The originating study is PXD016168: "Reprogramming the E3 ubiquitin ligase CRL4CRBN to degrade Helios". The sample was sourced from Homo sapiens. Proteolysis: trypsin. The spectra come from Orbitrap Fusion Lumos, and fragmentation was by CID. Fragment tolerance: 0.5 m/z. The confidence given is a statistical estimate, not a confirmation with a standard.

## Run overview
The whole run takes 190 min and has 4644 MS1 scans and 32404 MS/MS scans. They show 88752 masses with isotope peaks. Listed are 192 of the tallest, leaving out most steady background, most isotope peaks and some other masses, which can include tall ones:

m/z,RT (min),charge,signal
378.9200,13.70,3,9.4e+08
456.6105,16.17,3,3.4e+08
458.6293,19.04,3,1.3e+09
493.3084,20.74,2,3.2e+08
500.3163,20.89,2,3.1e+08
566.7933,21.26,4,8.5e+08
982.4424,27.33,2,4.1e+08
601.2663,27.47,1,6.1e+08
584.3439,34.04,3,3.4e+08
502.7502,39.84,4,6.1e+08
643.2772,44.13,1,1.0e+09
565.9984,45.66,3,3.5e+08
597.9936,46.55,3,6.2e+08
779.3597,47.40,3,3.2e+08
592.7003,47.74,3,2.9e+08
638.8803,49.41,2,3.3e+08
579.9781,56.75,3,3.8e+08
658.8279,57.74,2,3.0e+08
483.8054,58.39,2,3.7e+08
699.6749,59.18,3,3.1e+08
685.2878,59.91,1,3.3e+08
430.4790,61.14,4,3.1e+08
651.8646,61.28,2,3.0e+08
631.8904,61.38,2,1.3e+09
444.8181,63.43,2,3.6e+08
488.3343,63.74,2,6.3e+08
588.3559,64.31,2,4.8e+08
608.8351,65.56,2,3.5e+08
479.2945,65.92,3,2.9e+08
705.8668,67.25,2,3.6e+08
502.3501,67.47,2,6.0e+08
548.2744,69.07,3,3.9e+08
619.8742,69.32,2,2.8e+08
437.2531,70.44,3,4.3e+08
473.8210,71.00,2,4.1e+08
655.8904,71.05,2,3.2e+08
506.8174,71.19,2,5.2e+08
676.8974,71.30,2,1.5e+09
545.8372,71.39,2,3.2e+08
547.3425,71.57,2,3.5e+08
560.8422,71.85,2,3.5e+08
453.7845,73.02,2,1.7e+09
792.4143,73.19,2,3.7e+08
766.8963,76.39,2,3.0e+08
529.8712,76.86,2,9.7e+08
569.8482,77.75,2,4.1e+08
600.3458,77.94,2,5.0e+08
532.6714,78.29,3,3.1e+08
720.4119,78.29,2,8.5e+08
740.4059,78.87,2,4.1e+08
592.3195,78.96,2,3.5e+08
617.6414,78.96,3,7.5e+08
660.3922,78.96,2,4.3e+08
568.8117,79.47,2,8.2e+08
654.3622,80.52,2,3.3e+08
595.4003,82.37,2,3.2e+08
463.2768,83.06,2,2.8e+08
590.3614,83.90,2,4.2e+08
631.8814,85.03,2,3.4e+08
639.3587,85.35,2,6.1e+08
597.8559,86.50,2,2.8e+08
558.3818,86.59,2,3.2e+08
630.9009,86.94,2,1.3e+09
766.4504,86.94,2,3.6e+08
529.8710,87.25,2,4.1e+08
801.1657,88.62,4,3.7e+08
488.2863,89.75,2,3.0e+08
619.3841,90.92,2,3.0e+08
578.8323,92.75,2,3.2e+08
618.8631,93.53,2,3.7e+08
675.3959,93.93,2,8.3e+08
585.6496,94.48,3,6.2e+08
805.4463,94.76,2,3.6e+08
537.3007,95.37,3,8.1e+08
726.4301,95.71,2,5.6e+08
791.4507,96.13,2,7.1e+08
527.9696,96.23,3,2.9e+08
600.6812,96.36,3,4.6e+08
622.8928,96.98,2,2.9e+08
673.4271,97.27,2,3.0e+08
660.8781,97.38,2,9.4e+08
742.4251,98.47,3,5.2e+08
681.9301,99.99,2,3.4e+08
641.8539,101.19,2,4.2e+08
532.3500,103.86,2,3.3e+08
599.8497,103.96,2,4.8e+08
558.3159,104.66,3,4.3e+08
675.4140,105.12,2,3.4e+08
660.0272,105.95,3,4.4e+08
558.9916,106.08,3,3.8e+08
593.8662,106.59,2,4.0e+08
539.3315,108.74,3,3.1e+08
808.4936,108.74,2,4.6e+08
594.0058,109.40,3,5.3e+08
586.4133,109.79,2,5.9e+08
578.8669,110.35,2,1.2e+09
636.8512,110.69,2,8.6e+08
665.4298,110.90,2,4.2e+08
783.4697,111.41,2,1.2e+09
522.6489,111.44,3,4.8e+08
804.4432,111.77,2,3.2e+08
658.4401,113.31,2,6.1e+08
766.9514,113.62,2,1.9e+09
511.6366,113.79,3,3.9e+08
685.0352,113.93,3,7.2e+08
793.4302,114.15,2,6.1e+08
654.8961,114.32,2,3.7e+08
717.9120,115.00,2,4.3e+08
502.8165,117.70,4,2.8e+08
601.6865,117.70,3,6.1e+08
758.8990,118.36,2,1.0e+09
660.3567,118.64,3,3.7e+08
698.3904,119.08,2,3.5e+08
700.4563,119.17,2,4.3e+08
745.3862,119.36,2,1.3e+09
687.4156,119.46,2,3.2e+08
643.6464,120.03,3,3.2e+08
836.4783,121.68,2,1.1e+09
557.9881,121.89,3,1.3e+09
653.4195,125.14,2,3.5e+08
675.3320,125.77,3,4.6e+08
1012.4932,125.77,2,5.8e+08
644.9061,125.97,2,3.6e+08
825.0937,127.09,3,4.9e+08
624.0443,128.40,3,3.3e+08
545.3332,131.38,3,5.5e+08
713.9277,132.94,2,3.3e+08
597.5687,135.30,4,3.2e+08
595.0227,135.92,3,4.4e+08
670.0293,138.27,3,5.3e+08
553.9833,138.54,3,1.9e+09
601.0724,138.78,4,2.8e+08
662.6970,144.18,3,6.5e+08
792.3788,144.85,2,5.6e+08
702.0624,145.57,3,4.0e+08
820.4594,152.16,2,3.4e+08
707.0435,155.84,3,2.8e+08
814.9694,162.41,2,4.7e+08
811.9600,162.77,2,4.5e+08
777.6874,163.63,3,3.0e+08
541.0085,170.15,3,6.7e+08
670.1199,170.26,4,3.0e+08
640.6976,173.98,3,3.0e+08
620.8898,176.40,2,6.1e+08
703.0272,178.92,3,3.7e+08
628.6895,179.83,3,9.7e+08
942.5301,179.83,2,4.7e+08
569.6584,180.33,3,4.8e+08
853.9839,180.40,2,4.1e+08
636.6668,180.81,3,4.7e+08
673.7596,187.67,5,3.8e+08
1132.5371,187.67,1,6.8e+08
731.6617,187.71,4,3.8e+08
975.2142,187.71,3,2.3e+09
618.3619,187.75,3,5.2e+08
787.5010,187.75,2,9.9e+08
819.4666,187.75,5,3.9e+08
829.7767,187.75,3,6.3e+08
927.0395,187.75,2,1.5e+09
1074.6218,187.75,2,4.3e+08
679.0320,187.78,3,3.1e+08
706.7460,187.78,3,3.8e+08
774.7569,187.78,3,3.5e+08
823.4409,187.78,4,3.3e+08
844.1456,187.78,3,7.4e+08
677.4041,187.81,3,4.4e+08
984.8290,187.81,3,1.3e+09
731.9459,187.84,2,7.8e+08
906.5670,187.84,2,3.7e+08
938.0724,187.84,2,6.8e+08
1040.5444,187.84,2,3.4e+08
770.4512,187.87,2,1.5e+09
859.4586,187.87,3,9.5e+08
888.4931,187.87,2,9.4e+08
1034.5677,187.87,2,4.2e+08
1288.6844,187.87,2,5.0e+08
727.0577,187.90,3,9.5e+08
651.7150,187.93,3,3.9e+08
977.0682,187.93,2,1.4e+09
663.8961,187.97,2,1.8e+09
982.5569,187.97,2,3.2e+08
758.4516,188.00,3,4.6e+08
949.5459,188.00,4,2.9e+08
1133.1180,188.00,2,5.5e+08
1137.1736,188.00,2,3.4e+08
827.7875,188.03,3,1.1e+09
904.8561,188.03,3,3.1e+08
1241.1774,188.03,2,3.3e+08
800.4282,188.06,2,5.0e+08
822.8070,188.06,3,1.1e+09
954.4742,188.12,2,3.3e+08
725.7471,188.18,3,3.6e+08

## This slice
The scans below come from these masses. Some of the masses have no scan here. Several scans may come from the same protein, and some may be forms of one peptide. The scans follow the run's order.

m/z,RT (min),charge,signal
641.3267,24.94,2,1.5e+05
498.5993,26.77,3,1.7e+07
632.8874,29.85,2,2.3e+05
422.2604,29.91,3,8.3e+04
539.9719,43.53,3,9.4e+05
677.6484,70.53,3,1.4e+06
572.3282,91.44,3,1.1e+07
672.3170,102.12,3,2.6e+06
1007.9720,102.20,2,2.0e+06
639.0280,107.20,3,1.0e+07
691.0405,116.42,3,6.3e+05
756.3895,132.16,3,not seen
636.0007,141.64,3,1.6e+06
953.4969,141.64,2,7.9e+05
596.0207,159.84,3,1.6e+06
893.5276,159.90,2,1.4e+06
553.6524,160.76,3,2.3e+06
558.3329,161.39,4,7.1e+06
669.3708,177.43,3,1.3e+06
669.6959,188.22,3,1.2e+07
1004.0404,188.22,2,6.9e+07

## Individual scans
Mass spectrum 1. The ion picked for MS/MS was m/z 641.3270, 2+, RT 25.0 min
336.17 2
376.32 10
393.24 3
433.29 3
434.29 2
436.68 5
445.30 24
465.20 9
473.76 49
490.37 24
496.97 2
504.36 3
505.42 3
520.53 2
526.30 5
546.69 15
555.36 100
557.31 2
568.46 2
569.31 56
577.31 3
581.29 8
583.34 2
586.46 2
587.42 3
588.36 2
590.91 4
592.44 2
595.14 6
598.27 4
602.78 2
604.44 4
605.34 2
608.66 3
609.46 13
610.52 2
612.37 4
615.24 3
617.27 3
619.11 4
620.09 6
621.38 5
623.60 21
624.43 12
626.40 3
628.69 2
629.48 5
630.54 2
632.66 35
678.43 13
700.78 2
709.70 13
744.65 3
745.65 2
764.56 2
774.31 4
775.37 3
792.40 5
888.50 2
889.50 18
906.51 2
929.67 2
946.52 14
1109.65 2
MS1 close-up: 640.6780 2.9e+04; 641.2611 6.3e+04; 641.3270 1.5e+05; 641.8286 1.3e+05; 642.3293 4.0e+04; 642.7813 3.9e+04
Assignments: y8(2+) at 555.36, y7(2+) at 473.76, p-H2O(2+) at 632.66, y6(2+) at 445.30, y2 at 490.37, y6 at 889.50, y7 at 946.52, y4 at 678.43, y1 at 376.32, y3 at 621.38, b8-H2O at 774.31, y9(2+) at 590.91, b4 at 393.24, b3 at 336.17, b9 at 906.51
Peptide: TAYGPNGMNK[TMT6plex] (high, 99%)

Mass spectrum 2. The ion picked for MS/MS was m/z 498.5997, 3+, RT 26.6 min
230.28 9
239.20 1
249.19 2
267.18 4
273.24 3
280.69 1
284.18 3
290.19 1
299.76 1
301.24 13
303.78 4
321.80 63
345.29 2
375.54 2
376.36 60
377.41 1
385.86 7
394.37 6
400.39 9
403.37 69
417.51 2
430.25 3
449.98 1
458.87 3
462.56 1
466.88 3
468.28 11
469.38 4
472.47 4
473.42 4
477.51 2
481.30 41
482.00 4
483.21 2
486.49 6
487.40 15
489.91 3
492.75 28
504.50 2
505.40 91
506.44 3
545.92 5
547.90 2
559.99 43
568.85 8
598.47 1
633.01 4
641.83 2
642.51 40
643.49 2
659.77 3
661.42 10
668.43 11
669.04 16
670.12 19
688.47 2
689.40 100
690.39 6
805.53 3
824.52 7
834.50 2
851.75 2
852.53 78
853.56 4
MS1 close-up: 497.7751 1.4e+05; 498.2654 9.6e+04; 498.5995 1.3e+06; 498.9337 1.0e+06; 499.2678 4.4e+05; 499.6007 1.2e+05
Assignments: b4 at 689.40, y2 at 505.40, b5 at 852.53, y4(2+) at 403.37, y3(2+) at 321.80, y1 at 376.36, b7(2+) at 559.99, y3 at 642.51, p-H2O(3+) at 492.75, y2-H2O at 487.40, a4 at 661.42, b2 at 400.39, b4 M+1 at 690.39, b5 M+1 at 853.56, y4 at 805.53, y2 M+1 at 506.44, y6(2+) at 547.90, b5-H2O at 834.50, y3 M+1 at 643.49, y1 M+1 at 377.41
Peptide: [TMT6plex]-GIC[Carbamidomethyl]EYHEK[TMT6plex] (high, 99%)

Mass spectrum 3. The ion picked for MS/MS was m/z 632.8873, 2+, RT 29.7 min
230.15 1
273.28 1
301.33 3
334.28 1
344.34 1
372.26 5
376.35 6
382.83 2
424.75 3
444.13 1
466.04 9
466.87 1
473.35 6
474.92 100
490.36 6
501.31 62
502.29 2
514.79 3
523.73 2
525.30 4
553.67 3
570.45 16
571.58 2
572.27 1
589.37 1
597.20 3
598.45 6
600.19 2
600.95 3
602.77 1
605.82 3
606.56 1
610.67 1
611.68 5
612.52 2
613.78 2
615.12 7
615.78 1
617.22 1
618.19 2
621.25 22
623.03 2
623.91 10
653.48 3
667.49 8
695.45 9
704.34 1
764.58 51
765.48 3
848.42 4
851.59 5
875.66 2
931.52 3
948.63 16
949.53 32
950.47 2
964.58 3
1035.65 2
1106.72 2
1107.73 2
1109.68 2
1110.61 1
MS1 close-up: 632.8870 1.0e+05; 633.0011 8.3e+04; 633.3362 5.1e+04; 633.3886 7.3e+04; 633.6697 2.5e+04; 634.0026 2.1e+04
Assignments: b3 at 501.31, y5 at 764.58, y3 at 570.45, p-H2O(2+) at 623.91, b5 at 695.45, y1 at 376.35, b4 at 598.45, b2 at 372.26, y5 M+1 at 765.48, b1 at 301.33, y7 at 964.58, y3 M+1 at 571.58, y6-H2O at 875.66, b3 M+1 at 502.29
Peptide: [TMT6plex]-AAEPPPPK[TMT6plex] (high, 99%)

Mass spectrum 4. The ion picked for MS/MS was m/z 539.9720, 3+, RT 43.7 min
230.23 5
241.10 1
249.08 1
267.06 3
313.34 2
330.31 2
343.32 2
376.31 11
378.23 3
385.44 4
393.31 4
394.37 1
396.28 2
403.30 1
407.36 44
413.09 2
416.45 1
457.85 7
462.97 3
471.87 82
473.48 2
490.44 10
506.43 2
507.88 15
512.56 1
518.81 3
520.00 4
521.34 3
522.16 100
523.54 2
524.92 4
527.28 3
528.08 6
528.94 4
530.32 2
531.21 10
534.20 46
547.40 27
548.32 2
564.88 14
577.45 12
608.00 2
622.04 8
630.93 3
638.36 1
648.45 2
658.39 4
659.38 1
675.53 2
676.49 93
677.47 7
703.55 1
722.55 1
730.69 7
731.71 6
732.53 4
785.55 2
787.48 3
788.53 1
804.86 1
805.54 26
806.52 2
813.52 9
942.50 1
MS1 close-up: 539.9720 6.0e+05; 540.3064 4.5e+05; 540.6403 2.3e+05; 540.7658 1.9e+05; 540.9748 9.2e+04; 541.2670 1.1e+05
Assignments: y4 or b4 at 676.49, y6(2+) or b6(2+) at 471.87, p-H2O(3+) at 534.20, b5(2+) at 407.36, y3 at 547.40, y5 at 805.54, b8(2+) at 564.88, b3 at 577.45, y1 at 376.31, y2 at 490.44, b5 at 813.52, b9(2+) at 622.04, y5-H2O at 787.48, y7(2+) at 521.34, y5 M+1 at 806.52, b2 at 506.43, y3 M+1 at 548.32, y5-H2O M+1 at 788.53
Peptide: [TMT6plex]-LYAVHQ[Deamidated]EGNK[TMT6plex] (low, 50%); else [TMT6plex]-LYAVHQEGN[Deamidated]K[TMT6plex] (very low, 5%)

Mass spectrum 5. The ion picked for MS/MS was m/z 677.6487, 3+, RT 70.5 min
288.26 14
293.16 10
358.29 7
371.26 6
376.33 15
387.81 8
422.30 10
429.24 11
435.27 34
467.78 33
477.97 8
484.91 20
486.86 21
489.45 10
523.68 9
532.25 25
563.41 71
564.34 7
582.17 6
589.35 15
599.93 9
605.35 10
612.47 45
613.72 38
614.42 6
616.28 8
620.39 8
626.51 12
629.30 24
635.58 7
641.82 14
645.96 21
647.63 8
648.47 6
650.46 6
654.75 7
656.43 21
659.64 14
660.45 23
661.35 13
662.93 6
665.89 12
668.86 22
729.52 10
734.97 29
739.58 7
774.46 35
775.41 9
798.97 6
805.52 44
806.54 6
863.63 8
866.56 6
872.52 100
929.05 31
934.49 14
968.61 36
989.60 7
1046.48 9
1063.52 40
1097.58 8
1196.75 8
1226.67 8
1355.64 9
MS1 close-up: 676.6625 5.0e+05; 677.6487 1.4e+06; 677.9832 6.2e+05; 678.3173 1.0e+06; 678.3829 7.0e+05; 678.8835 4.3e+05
Assignments: b12(2+) at 872.52, y4 at 563.41, y6 at 805.52, b7 at 1063.52, b8(2+) at 613.72, y7 at 968.61, b5 at 774.46, y3 at 435.27, b6(2+) at 467.78, b13(2+) at 929.05, b10(2+) at 734.97, b7(2+) at 532.25, y9(2+) at 629.30, b4 at 660.45, y7(2+) at 484.91, b3 at 589.35, y2 at 288.26, b6 at 934.49, b4 M+1 at 661.35, b2 at 429.24, b9 at 1355.64, b5 M+1 at 775.41, b7-NH3 at 1046.48, b12-H2O(2+) at 863.63, b5(2+) at 387.81, y9-H2O(2+) at 620.39, b8 at 1226.67, y8 at 1097.58, y4 M+1 at 564.34, b1 at 358.29, b11(2+) at 798.97, y6 M+1 at 806.54
Peptide: [TMT6plex]-QAC[Carbamidomethyl]ANC[Carbamidomethyl]EYELQM[Oxidation]LR (high, 99%)

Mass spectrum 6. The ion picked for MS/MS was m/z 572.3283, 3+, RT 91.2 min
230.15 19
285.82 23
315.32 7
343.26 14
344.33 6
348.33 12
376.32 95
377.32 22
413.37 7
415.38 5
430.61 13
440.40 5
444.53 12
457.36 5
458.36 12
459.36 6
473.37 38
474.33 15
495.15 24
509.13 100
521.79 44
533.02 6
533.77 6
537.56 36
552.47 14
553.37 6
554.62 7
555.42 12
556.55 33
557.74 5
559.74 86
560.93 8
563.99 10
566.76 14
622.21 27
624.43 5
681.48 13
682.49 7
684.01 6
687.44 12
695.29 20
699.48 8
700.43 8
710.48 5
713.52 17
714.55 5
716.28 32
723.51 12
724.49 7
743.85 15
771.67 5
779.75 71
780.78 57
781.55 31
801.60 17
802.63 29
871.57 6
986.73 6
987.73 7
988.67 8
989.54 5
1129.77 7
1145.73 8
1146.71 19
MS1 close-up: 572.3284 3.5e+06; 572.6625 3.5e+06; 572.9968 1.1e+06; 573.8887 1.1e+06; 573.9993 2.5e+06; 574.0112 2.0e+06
Assignments: b6(2+) at 509.13, y1 at 376.32, y2 at 473.37, b8(2+) at 622.21, y3(2+) at 285.82, y1 M+1 at 377.32, y2 M+1 at 474.33, y3-H2O at 552.47, y4-H2O at 681.48, b4-NH3 at 723.51, b5(2+) at 444.53, b7 at 1145.73, y4 at 699.48, b2 at 457.36, b2-NH3 at 440.40
Peptide: [TMT6plex]-ARPWFEEPPK[TMT6plex] (high, 99%)

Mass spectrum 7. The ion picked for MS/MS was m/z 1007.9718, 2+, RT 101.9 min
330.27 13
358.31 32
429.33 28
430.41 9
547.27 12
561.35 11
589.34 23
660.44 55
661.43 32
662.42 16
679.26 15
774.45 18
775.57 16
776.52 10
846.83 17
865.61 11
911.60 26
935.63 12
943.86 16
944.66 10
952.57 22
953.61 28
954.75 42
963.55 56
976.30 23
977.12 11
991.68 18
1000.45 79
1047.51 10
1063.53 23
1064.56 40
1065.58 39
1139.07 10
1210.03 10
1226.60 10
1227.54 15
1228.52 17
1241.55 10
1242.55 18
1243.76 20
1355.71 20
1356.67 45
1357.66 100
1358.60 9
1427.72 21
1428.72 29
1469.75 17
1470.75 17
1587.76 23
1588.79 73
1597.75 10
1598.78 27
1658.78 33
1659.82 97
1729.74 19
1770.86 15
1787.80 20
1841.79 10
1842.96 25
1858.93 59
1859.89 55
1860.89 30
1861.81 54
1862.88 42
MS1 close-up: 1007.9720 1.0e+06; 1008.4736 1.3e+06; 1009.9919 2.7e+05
Compared with scan 5, this peptide measures about 16.00 Da lighter. Shared peaks include scan 5's b1, b2, b3, b5, b7 and b8. Shifted by that mass: that scan's y4 to 547.27, y7 to 952.57.
Assignments: y5 or b4 at 660.44, b1 at 358.31, b2 at 429.33, b7 at 1063.53, b3 at 589.34, y7 at 952.57, y10 or b9 at 1355.71, b5 at 774.45, a1 at 330.27, y4 at 547.27, a3 at 561.35, b8 at 1226.60, y9 at 1241.55, b2 M+1 at 430.41
Peptide: [TMT6plex]-QAC[Carbamidomethyl]ANC[Carbamidomethyl]EYELQMLR (fairly high, 90%)

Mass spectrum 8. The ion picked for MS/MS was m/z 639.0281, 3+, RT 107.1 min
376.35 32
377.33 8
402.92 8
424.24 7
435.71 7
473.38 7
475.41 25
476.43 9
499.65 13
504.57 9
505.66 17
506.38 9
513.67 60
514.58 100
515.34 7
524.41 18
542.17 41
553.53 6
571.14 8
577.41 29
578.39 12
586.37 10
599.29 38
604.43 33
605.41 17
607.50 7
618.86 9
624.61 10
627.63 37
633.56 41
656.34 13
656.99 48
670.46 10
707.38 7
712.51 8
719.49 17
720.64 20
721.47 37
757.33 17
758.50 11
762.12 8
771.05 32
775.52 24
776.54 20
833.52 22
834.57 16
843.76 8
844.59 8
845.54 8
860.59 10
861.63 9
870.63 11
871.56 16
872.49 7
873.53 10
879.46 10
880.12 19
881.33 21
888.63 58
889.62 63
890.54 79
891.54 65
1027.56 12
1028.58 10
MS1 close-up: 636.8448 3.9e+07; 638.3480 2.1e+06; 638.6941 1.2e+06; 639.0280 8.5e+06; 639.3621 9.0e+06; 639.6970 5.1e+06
Assignments: y7(2+) at 514.58, y6 at 890.54, b7(2+) at 513.67, b6 at 888.63, b8(2+) at 542.17, b9(2+) at 599.29, y3 at 604.43, y1 at 376.35, b3 at 577.41, y2 at 475.41, b5 at 775.52, y5 at 833.52, y4 at 719.49, y3 M+1 at 605.41, b3 M+1 at 578.39, y7 at 1027.56, b6-H2O at 870.63, y6-NH3 at 873.53, y2 M+1 at 476.43, y1 M+1 at 377.33, y8(2+) at 571.14
Peptide: [TMT6plex]-SLFPTIHGNDEVK[TMT6plex] (high, 99%)

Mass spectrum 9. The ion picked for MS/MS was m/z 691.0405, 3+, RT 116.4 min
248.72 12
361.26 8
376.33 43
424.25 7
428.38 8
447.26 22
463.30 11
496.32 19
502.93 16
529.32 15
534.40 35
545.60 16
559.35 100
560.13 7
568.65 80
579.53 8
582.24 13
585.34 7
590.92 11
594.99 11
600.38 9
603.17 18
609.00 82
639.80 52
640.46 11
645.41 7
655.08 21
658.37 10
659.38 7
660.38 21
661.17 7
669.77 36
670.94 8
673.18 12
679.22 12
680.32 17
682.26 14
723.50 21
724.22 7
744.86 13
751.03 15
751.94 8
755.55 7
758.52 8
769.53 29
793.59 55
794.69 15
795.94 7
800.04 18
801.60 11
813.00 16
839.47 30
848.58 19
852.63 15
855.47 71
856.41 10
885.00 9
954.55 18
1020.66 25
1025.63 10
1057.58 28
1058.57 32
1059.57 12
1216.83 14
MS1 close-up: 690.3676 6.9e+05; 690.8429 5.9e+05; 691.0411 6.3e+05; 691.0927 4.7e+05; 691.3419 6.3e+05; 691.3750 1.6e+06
Assignments: none made
Peptide: no confident match

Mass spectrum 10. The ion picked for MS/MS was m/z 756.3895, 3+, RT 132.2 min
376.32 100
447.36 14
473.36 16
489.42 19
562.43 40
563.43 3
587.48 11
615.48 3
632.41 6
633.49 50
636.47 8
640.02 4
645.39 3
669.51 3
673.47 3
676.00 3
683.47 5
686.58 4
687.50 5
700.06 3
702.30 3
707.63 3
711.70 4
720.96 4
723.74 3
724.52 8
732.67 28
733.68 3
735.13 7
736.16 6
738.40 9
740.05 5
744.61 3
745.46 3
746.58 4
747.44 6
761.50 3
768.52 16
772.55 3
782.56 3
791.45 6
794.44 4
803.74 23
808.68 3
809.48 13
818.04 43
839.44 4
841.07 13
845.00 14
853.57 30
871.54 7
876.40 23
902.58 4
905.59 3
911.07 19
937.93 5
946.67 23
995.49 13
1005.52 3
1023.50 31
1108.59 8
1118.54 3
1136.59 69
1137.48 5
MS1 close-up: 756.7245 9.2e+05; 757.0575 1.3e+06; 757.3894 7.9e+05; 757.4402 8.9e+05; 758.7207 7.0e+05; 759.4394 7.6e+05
Assignments: y1 at 376.32, y4 at 633.49, b14(2+) at 818.04, y3 at 562.43, b7-H2O or b15(2+) at 853.57, b17(2+) at 946.67, y6 or y13-NH3(2+) at 803.74, b16(2+) at 911.07, b13(2+) at 768.52, y2 at 447.36, b7 at 871.54, b11(2+) at 683.47, y4-H2O at 615.48, b5 at 645.39, y3 M+1 at 563.43
Peptide: AYC[Carbamidomethyl]HILLGNYC[Carbamidomethyl]VAVADAK[TMT6plex] (high, 99%)

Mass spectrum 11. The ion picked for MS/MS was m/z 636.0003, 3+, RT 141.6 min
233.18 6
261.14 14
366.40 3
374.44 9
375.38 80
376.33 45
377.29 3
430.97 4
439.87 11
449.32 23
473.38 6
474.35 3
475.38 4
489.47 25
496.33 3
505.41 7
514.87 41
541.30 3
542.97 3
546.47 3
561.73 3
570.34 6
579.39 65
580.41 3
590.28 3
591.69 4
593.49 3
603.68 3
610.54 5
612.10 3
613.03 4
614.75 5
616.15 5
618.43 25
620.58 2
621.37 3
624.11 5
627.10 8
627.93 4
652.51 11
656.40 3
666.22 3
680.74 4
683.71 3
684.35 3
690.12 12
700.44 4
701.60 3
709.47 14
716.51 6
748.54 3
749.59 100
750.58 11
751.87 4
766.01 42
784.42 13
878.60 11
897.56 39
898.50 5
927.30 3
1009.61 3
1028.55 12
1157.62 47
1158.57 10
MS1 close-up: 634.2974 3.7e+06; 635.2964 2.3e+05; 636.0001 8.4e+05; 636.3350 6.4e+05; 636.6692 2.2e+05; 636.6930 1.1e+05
Assignments: y4 at 749.59, y4(2+) at 375.38, b8(2+) at 579.39, b8 at 1157.62, y1 at 376.33, b11(2+) at 766.01, b7(2+) at 514.87, b6 at 897.56, y2 at 489.47, b6(2+) at 449.32, b10(2+) at 709.47, b5 at 784.42, b7 at 1028.55, y4 M+1 at 750.58, y5(2+) at 439.87, y3 at 652.51, y5 at 878.60, b8 M+1 at 1158.57, y6(2+) at 505.41, b8-H2O(2+) at 570.34, b6 M+1 at 898.50, y1 M+1 at 377.29, y6 at 1009.61, b4 at 621.37
Peptide: [TMT6plex]-GC[Carbamidomethyl]SSYLMEPYIK[TMT6plex] (high, 99%)

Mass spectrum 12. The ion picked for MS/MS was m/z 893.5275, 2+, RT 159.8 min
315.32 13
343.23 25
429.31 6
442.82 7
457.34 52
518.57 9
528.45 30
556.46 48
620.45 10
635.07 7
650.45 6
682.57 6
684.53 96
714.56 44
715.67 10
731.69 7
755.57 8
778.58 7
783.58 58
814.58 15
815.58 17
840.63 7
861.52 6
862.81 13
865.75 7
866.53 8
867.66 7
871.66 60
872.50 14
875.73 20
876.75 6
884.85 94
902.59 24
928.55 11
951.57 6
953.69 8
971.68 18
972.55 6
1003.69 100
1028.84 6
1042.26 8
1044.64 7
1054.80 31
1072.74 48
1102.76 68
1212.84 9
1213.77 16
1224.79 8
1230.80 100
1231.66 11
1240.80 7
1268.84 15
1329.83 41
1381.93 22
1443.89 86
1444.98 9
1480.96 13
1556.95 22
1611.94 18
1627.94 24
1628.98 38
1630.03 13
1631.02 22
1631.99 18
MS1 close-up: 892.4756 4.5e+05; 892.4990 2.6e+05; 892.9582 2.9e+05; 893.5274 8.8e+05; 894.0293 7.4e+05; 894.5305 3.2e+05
Assignments: y9 at 1003.69, y11 at 1230.80, b4 at 684.53, p-H2O(2+) at 884.85, y13 at 1443.89, y10 at 1102.76, b5 at 783.58, b2 at 457.34, b8 at 1072.74, b3 at 556.46, y6 at 714.56, y12 at 1329.83, b8-H2O at 1054.80, a3 at 528.45, b1 at 343.23, y8 at 902.59, b11 at 1381.93, b13 at 1611.94, b7 at 971.68, y7 at 815.58, y11-NH3 at 1213.77, b10 at 1268.84, b12 at 1480.96, a1 at 315.32, y11 M+1 at 1231.66, y6 M+1 at 715.67, y11-H2O at 1212.84, y4 at 518.57, y13 M+1 at 1444.98, a5 at 755.57, b6-H2O at 866.53, b7-H2O at 953.69, y8-H2O(2+) at 442.82, a8 at 1044.64, a10 at 1240.80, a2 at 429.31, b7 M+1 at 972.55
Peptide: [TMT6plex]-LNVQVTSTPVIVMR (high, 99%)

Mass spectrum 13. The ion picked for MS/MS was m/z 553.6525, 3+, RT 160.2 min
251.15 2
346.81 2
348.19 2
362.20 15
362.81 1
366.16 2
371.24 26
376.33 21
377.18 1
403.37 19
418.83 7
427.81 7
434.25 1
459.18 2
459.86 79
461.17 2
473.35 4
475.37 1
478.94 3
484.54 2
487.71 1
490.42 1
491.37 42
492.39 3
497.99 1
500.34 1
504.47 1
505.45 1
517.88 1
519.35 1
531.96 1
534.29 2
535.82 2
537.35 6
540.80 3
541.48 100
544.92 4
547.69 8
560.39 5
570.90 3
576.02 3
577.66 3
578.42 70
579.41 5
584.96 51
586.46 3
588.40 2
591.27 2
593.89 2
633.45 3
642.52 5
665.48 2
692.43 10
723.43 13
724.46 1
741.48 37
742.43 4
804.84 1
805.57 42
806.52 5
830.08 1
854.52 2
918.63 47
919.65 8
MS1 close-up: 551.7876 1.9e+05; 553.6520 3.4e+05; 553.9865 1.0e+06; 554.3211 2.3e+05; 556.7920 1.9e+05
Assignments: b7(2+) at 541.48, b6(2+) at 459.86, y3 at 578.42, b8(2+) at 584.96, b6 at 918.63, b5 at 805.57, y2 at 491.37, y4 at 741.48, y4(2+) at 371.24, y1 at 376.33, b5(2+) at 403.37, y4-H2O at 723.43, b4 at 692.43, p-H2O(3+) at 547.69, b6 M+1 at 919.65, y5(2+) at 427.81, y5-H2O(2+) at 418.83, b5 M+1 at 806.52, y3 M+1 at 579.41, y3-H2O at 560.39, y4 M+1 at 742.43, y2-H2O at 473.35, y2 M+1 at 492.39, b9-H2O(2+) at 633.45, b8-H2O(2+) at 576.02, y4-H2O M+1 at 724.46, y1 M+1 at 377.18
Peptide: [TMT6plex]-EVYALLYSDK[TMT6plex] (high, 99%)

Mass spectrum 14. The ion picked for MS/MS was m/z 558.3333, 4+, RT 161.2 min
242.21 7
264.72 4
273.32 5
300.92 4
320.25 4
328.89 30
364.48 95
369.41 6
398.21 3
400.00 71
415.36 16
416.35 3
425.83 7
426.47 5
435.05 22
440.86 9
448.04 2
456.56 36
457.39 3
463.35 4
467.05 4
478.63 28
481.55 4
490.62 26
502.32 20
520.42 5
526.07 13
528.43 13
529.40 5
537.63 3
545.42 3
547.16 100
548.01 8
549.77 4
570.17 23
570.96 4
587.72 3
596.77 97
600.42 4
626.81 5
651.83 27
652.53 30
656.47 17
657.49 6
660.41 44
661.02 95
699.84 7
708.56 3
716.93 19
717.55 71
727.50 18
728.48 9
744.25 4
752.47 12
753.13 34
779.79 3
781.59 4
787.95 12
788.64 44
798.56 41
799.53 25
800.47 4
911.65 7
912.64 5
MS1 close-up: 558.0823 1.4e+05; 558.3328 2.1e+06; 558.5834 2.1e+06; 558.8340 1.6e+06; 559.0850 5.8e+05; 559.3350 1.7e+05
Assignments: y7(2+) at 547.16, y8(2+) at 596.77, b5(2+) at 364.48, b6(2+) at 400.00, y9(2+) at 660.41, b6 at 798.56, y10(3+) at 478.63, y6(2+) at 490.62, b6 M+1 at 799.53, b9(2+) at 570.17, y11(3+) at 502.32, y10(2+) at 716.93, b5 at 727.50, b4 at 656.47, b2 at 415.36, y12(3+) at 526.07, b3 at 528.43, y11(2+) at 752.47, y12(2+) at 787.95, b5 M+1 at 728.48, y9(3+) at 440.86, b7 at 911.65, b4 M+1 at 657.49, a1 at 273.32, b3 M+1 at 529.40, b7 M+1 at 912.64, y2 at 463.35, y3 at 600.42, b6-NH3 at 781.59, b2 M+1 at 416.35
Peptide: [TMT6plex]-ANLQAALQVLELHHSK[TMT6plex] (high, 99%)

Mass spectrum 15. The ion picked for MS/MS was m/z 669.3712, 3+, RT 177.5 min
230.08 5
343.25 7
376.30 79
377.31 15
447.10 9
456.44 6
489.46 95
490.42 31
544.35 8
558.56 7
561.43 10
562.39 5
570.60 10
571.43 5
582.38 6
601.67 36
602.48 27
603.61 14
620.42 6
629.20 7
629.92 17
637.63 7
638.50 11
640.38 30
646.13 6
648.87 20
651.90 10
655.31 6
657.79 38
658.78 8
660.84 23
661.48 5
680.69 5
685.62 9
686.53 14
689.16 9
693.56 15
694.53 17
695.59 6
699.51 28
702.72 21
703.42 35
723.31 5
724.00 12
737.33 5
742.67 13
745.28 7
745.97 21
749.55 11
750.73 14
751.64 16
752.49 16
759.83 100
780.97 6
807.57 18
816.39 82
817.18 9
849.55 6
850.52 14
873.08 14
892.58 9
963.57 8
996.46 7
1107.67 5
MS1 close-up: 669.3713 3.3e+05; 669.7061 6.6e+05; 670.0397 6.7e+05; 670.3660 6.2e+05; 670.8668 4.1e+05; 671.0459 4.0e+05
Assignments: b12(2+) at 759.83, y2 at 489.46, y11(2+) or b13(2+) at 816.39, b3 or y1 at 376.30, y2 M+1 at 490.42, y3 at 602.48, y9(2+) at 702.72, y3 M+1 at 603.61, y4 at 749.55
Peptide: FDLQVEHPYQFLLK[TMT6plex] (fairly high, 85%)

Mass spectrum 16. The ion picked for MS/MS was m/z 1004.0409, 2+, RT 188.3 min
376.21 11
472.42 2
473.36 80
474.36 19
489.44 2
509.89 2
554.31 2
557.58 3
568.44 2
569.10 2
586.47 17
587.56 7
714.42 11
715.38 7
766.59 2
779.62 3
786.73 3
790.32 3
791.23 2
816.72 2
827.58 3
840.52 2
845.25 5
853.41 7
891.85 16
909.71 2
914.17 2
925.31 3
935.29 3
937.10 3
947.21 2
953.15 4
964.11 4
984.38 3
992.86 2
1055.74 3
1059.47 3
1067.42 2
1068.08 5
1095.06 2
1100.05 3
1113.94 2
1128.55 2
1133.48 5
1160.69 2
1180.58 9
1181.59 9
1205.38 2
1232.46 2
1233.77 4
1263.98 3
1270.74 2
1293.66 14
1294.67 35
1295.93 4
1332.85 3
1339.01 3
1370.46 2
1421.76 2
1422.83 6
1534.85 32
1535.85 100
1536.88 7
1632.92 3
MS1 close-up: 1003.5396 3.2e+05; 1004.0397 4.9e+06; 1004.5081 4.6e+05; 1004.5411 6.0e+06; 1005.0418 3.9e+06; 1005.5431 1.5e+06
Assignments: y2 at 473.36, b12 at 1534.85, y2 M+1 at 474.36, y3 at 586.47, b10 at 1293.66, y4 at 714.42, y1 at 376.21, b9 at 1180.58, y3 M+1 at 587.56, y7 at 1055.74, y5 at 827.58, b8 at 1067.42, y3-H2O at 568.44, b11 at 1421.76
Peptide: [Acetyl]-MEPEFLYDLLQLPK[TMT6plex] (high, 99%)

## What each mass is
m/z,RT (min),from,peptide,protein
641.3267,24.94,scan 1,TAYGPNGMNK[TMT6plex],CCT8
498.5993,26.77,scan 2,[TMT6plex]-GIC[Carbamidomethyl]EYHEK[TMT6plex],SUGT1
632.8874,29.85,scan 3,[TMT6plex]-AAEPPPPK[TMT6plex],CCNK
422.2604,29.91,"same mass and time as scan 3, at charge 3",[TMT6plex]-AAEPPPPK[TMT6plex],CCNK
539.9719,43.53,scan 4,[TMT6plex]-LYAVHQ[Deamidated]EGNK[TMT6plex] (uncertain),"CCT8, if the peptide is right"
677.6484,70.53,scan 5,[TMT6plex]-QAC[Carbamidomethyl]ANC[Carbamidomethyl]EYELQM[Oxidation]LR,DMAP1
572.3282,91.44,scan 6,[TMT6plex]-ARPWFEEPPK[TMT6plex],PASK
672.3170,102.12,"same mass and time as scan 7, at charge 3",[TMT6plex]-QAC[Carbamidomethyl]ANC[Carbamidomethyl]EYELQMLR,DMAP1
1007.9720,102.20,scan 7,[TMT6plex]-QAC[Carbamidomethyl]ANC[Carbamidomethyl]EYELQMLR,DMAP1
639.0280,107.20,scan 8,[TMT6plex]-SLFPTIHGNDEVK[TMT6plex],MCM6
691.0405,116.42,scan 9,unknown,-
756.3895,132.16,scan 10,AYC[Carbamidomethyl]HILLGNYC[Carbamidomethyl]VAVADAK[TMT6plex],SUGT1
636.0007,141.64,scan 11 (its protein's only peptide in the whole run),[TMT6plex]-GC[Carbamidomethyl]SSYLMEPYIK[TMT6plex],TADA2A (rests on one peptide)
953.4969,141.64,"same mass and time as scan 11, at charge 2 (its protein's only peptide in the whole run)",[TMT6plex]-GC[Carbamidomethyl]SSYLMEPYIK[TMT6plex],TADA2A (rests on one peptide)
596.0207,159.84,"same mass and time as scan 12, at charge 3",[TMT6plex]-LNVQVTSTPVIVMR,PASK
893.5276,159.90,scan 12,[TMT6plex]-LNVQVTSTPVIVMR,PASK
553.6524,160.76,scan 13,[TMT6plex]-EVYALLYSDK[TMT6plex],DMAP1
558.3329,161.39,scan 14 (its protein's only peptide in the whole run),[TMT6plex]-ANLQAALQVLELHHSK[TMT6plex],VPS39 (rests on one peptide)
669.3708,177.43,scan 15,FDLQVEHPYQFLLK[TMT6plex],CCNK
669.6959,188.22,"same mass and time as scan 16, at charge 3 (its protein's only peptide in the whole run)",[Acetyl]-MEPEFLYDLLQLPK[TMT6plex],PARVG (rests on one peptide)
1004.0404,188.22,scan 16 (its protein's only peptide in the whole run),[Acetyl]-MEPEFLYDLLQLPK[TMT6plex],PARVG (rests on one peptide)

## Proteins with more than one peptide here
- Scans 2 and 10: 2 peptides of Protein SGT1 homolog (SUGT1, Q9Y2Z0). These scans cover residues 52-69 and 86-93 of its 365 residues.
- Scans 3 and 15: 2 peptides of Cyclin-K (CCNK, O75909). These scans cover residues 153-166 and 347-354 of its 580 residues.
- Scans 5, 7 and 13: 2 peptides of DNA methyltransferase 1-associated protein 1 (DMAP1, Q9NPF5). These scans cover residues 56-65 and 379-392 of its 467 residues.
- Scans 6 and 12: 2 peptides of PAS domain-containing serine/threonine-protein kinase (PASK, Q96RG2). These scans cover residues 867-880 and 972-981 of its 1323 residues.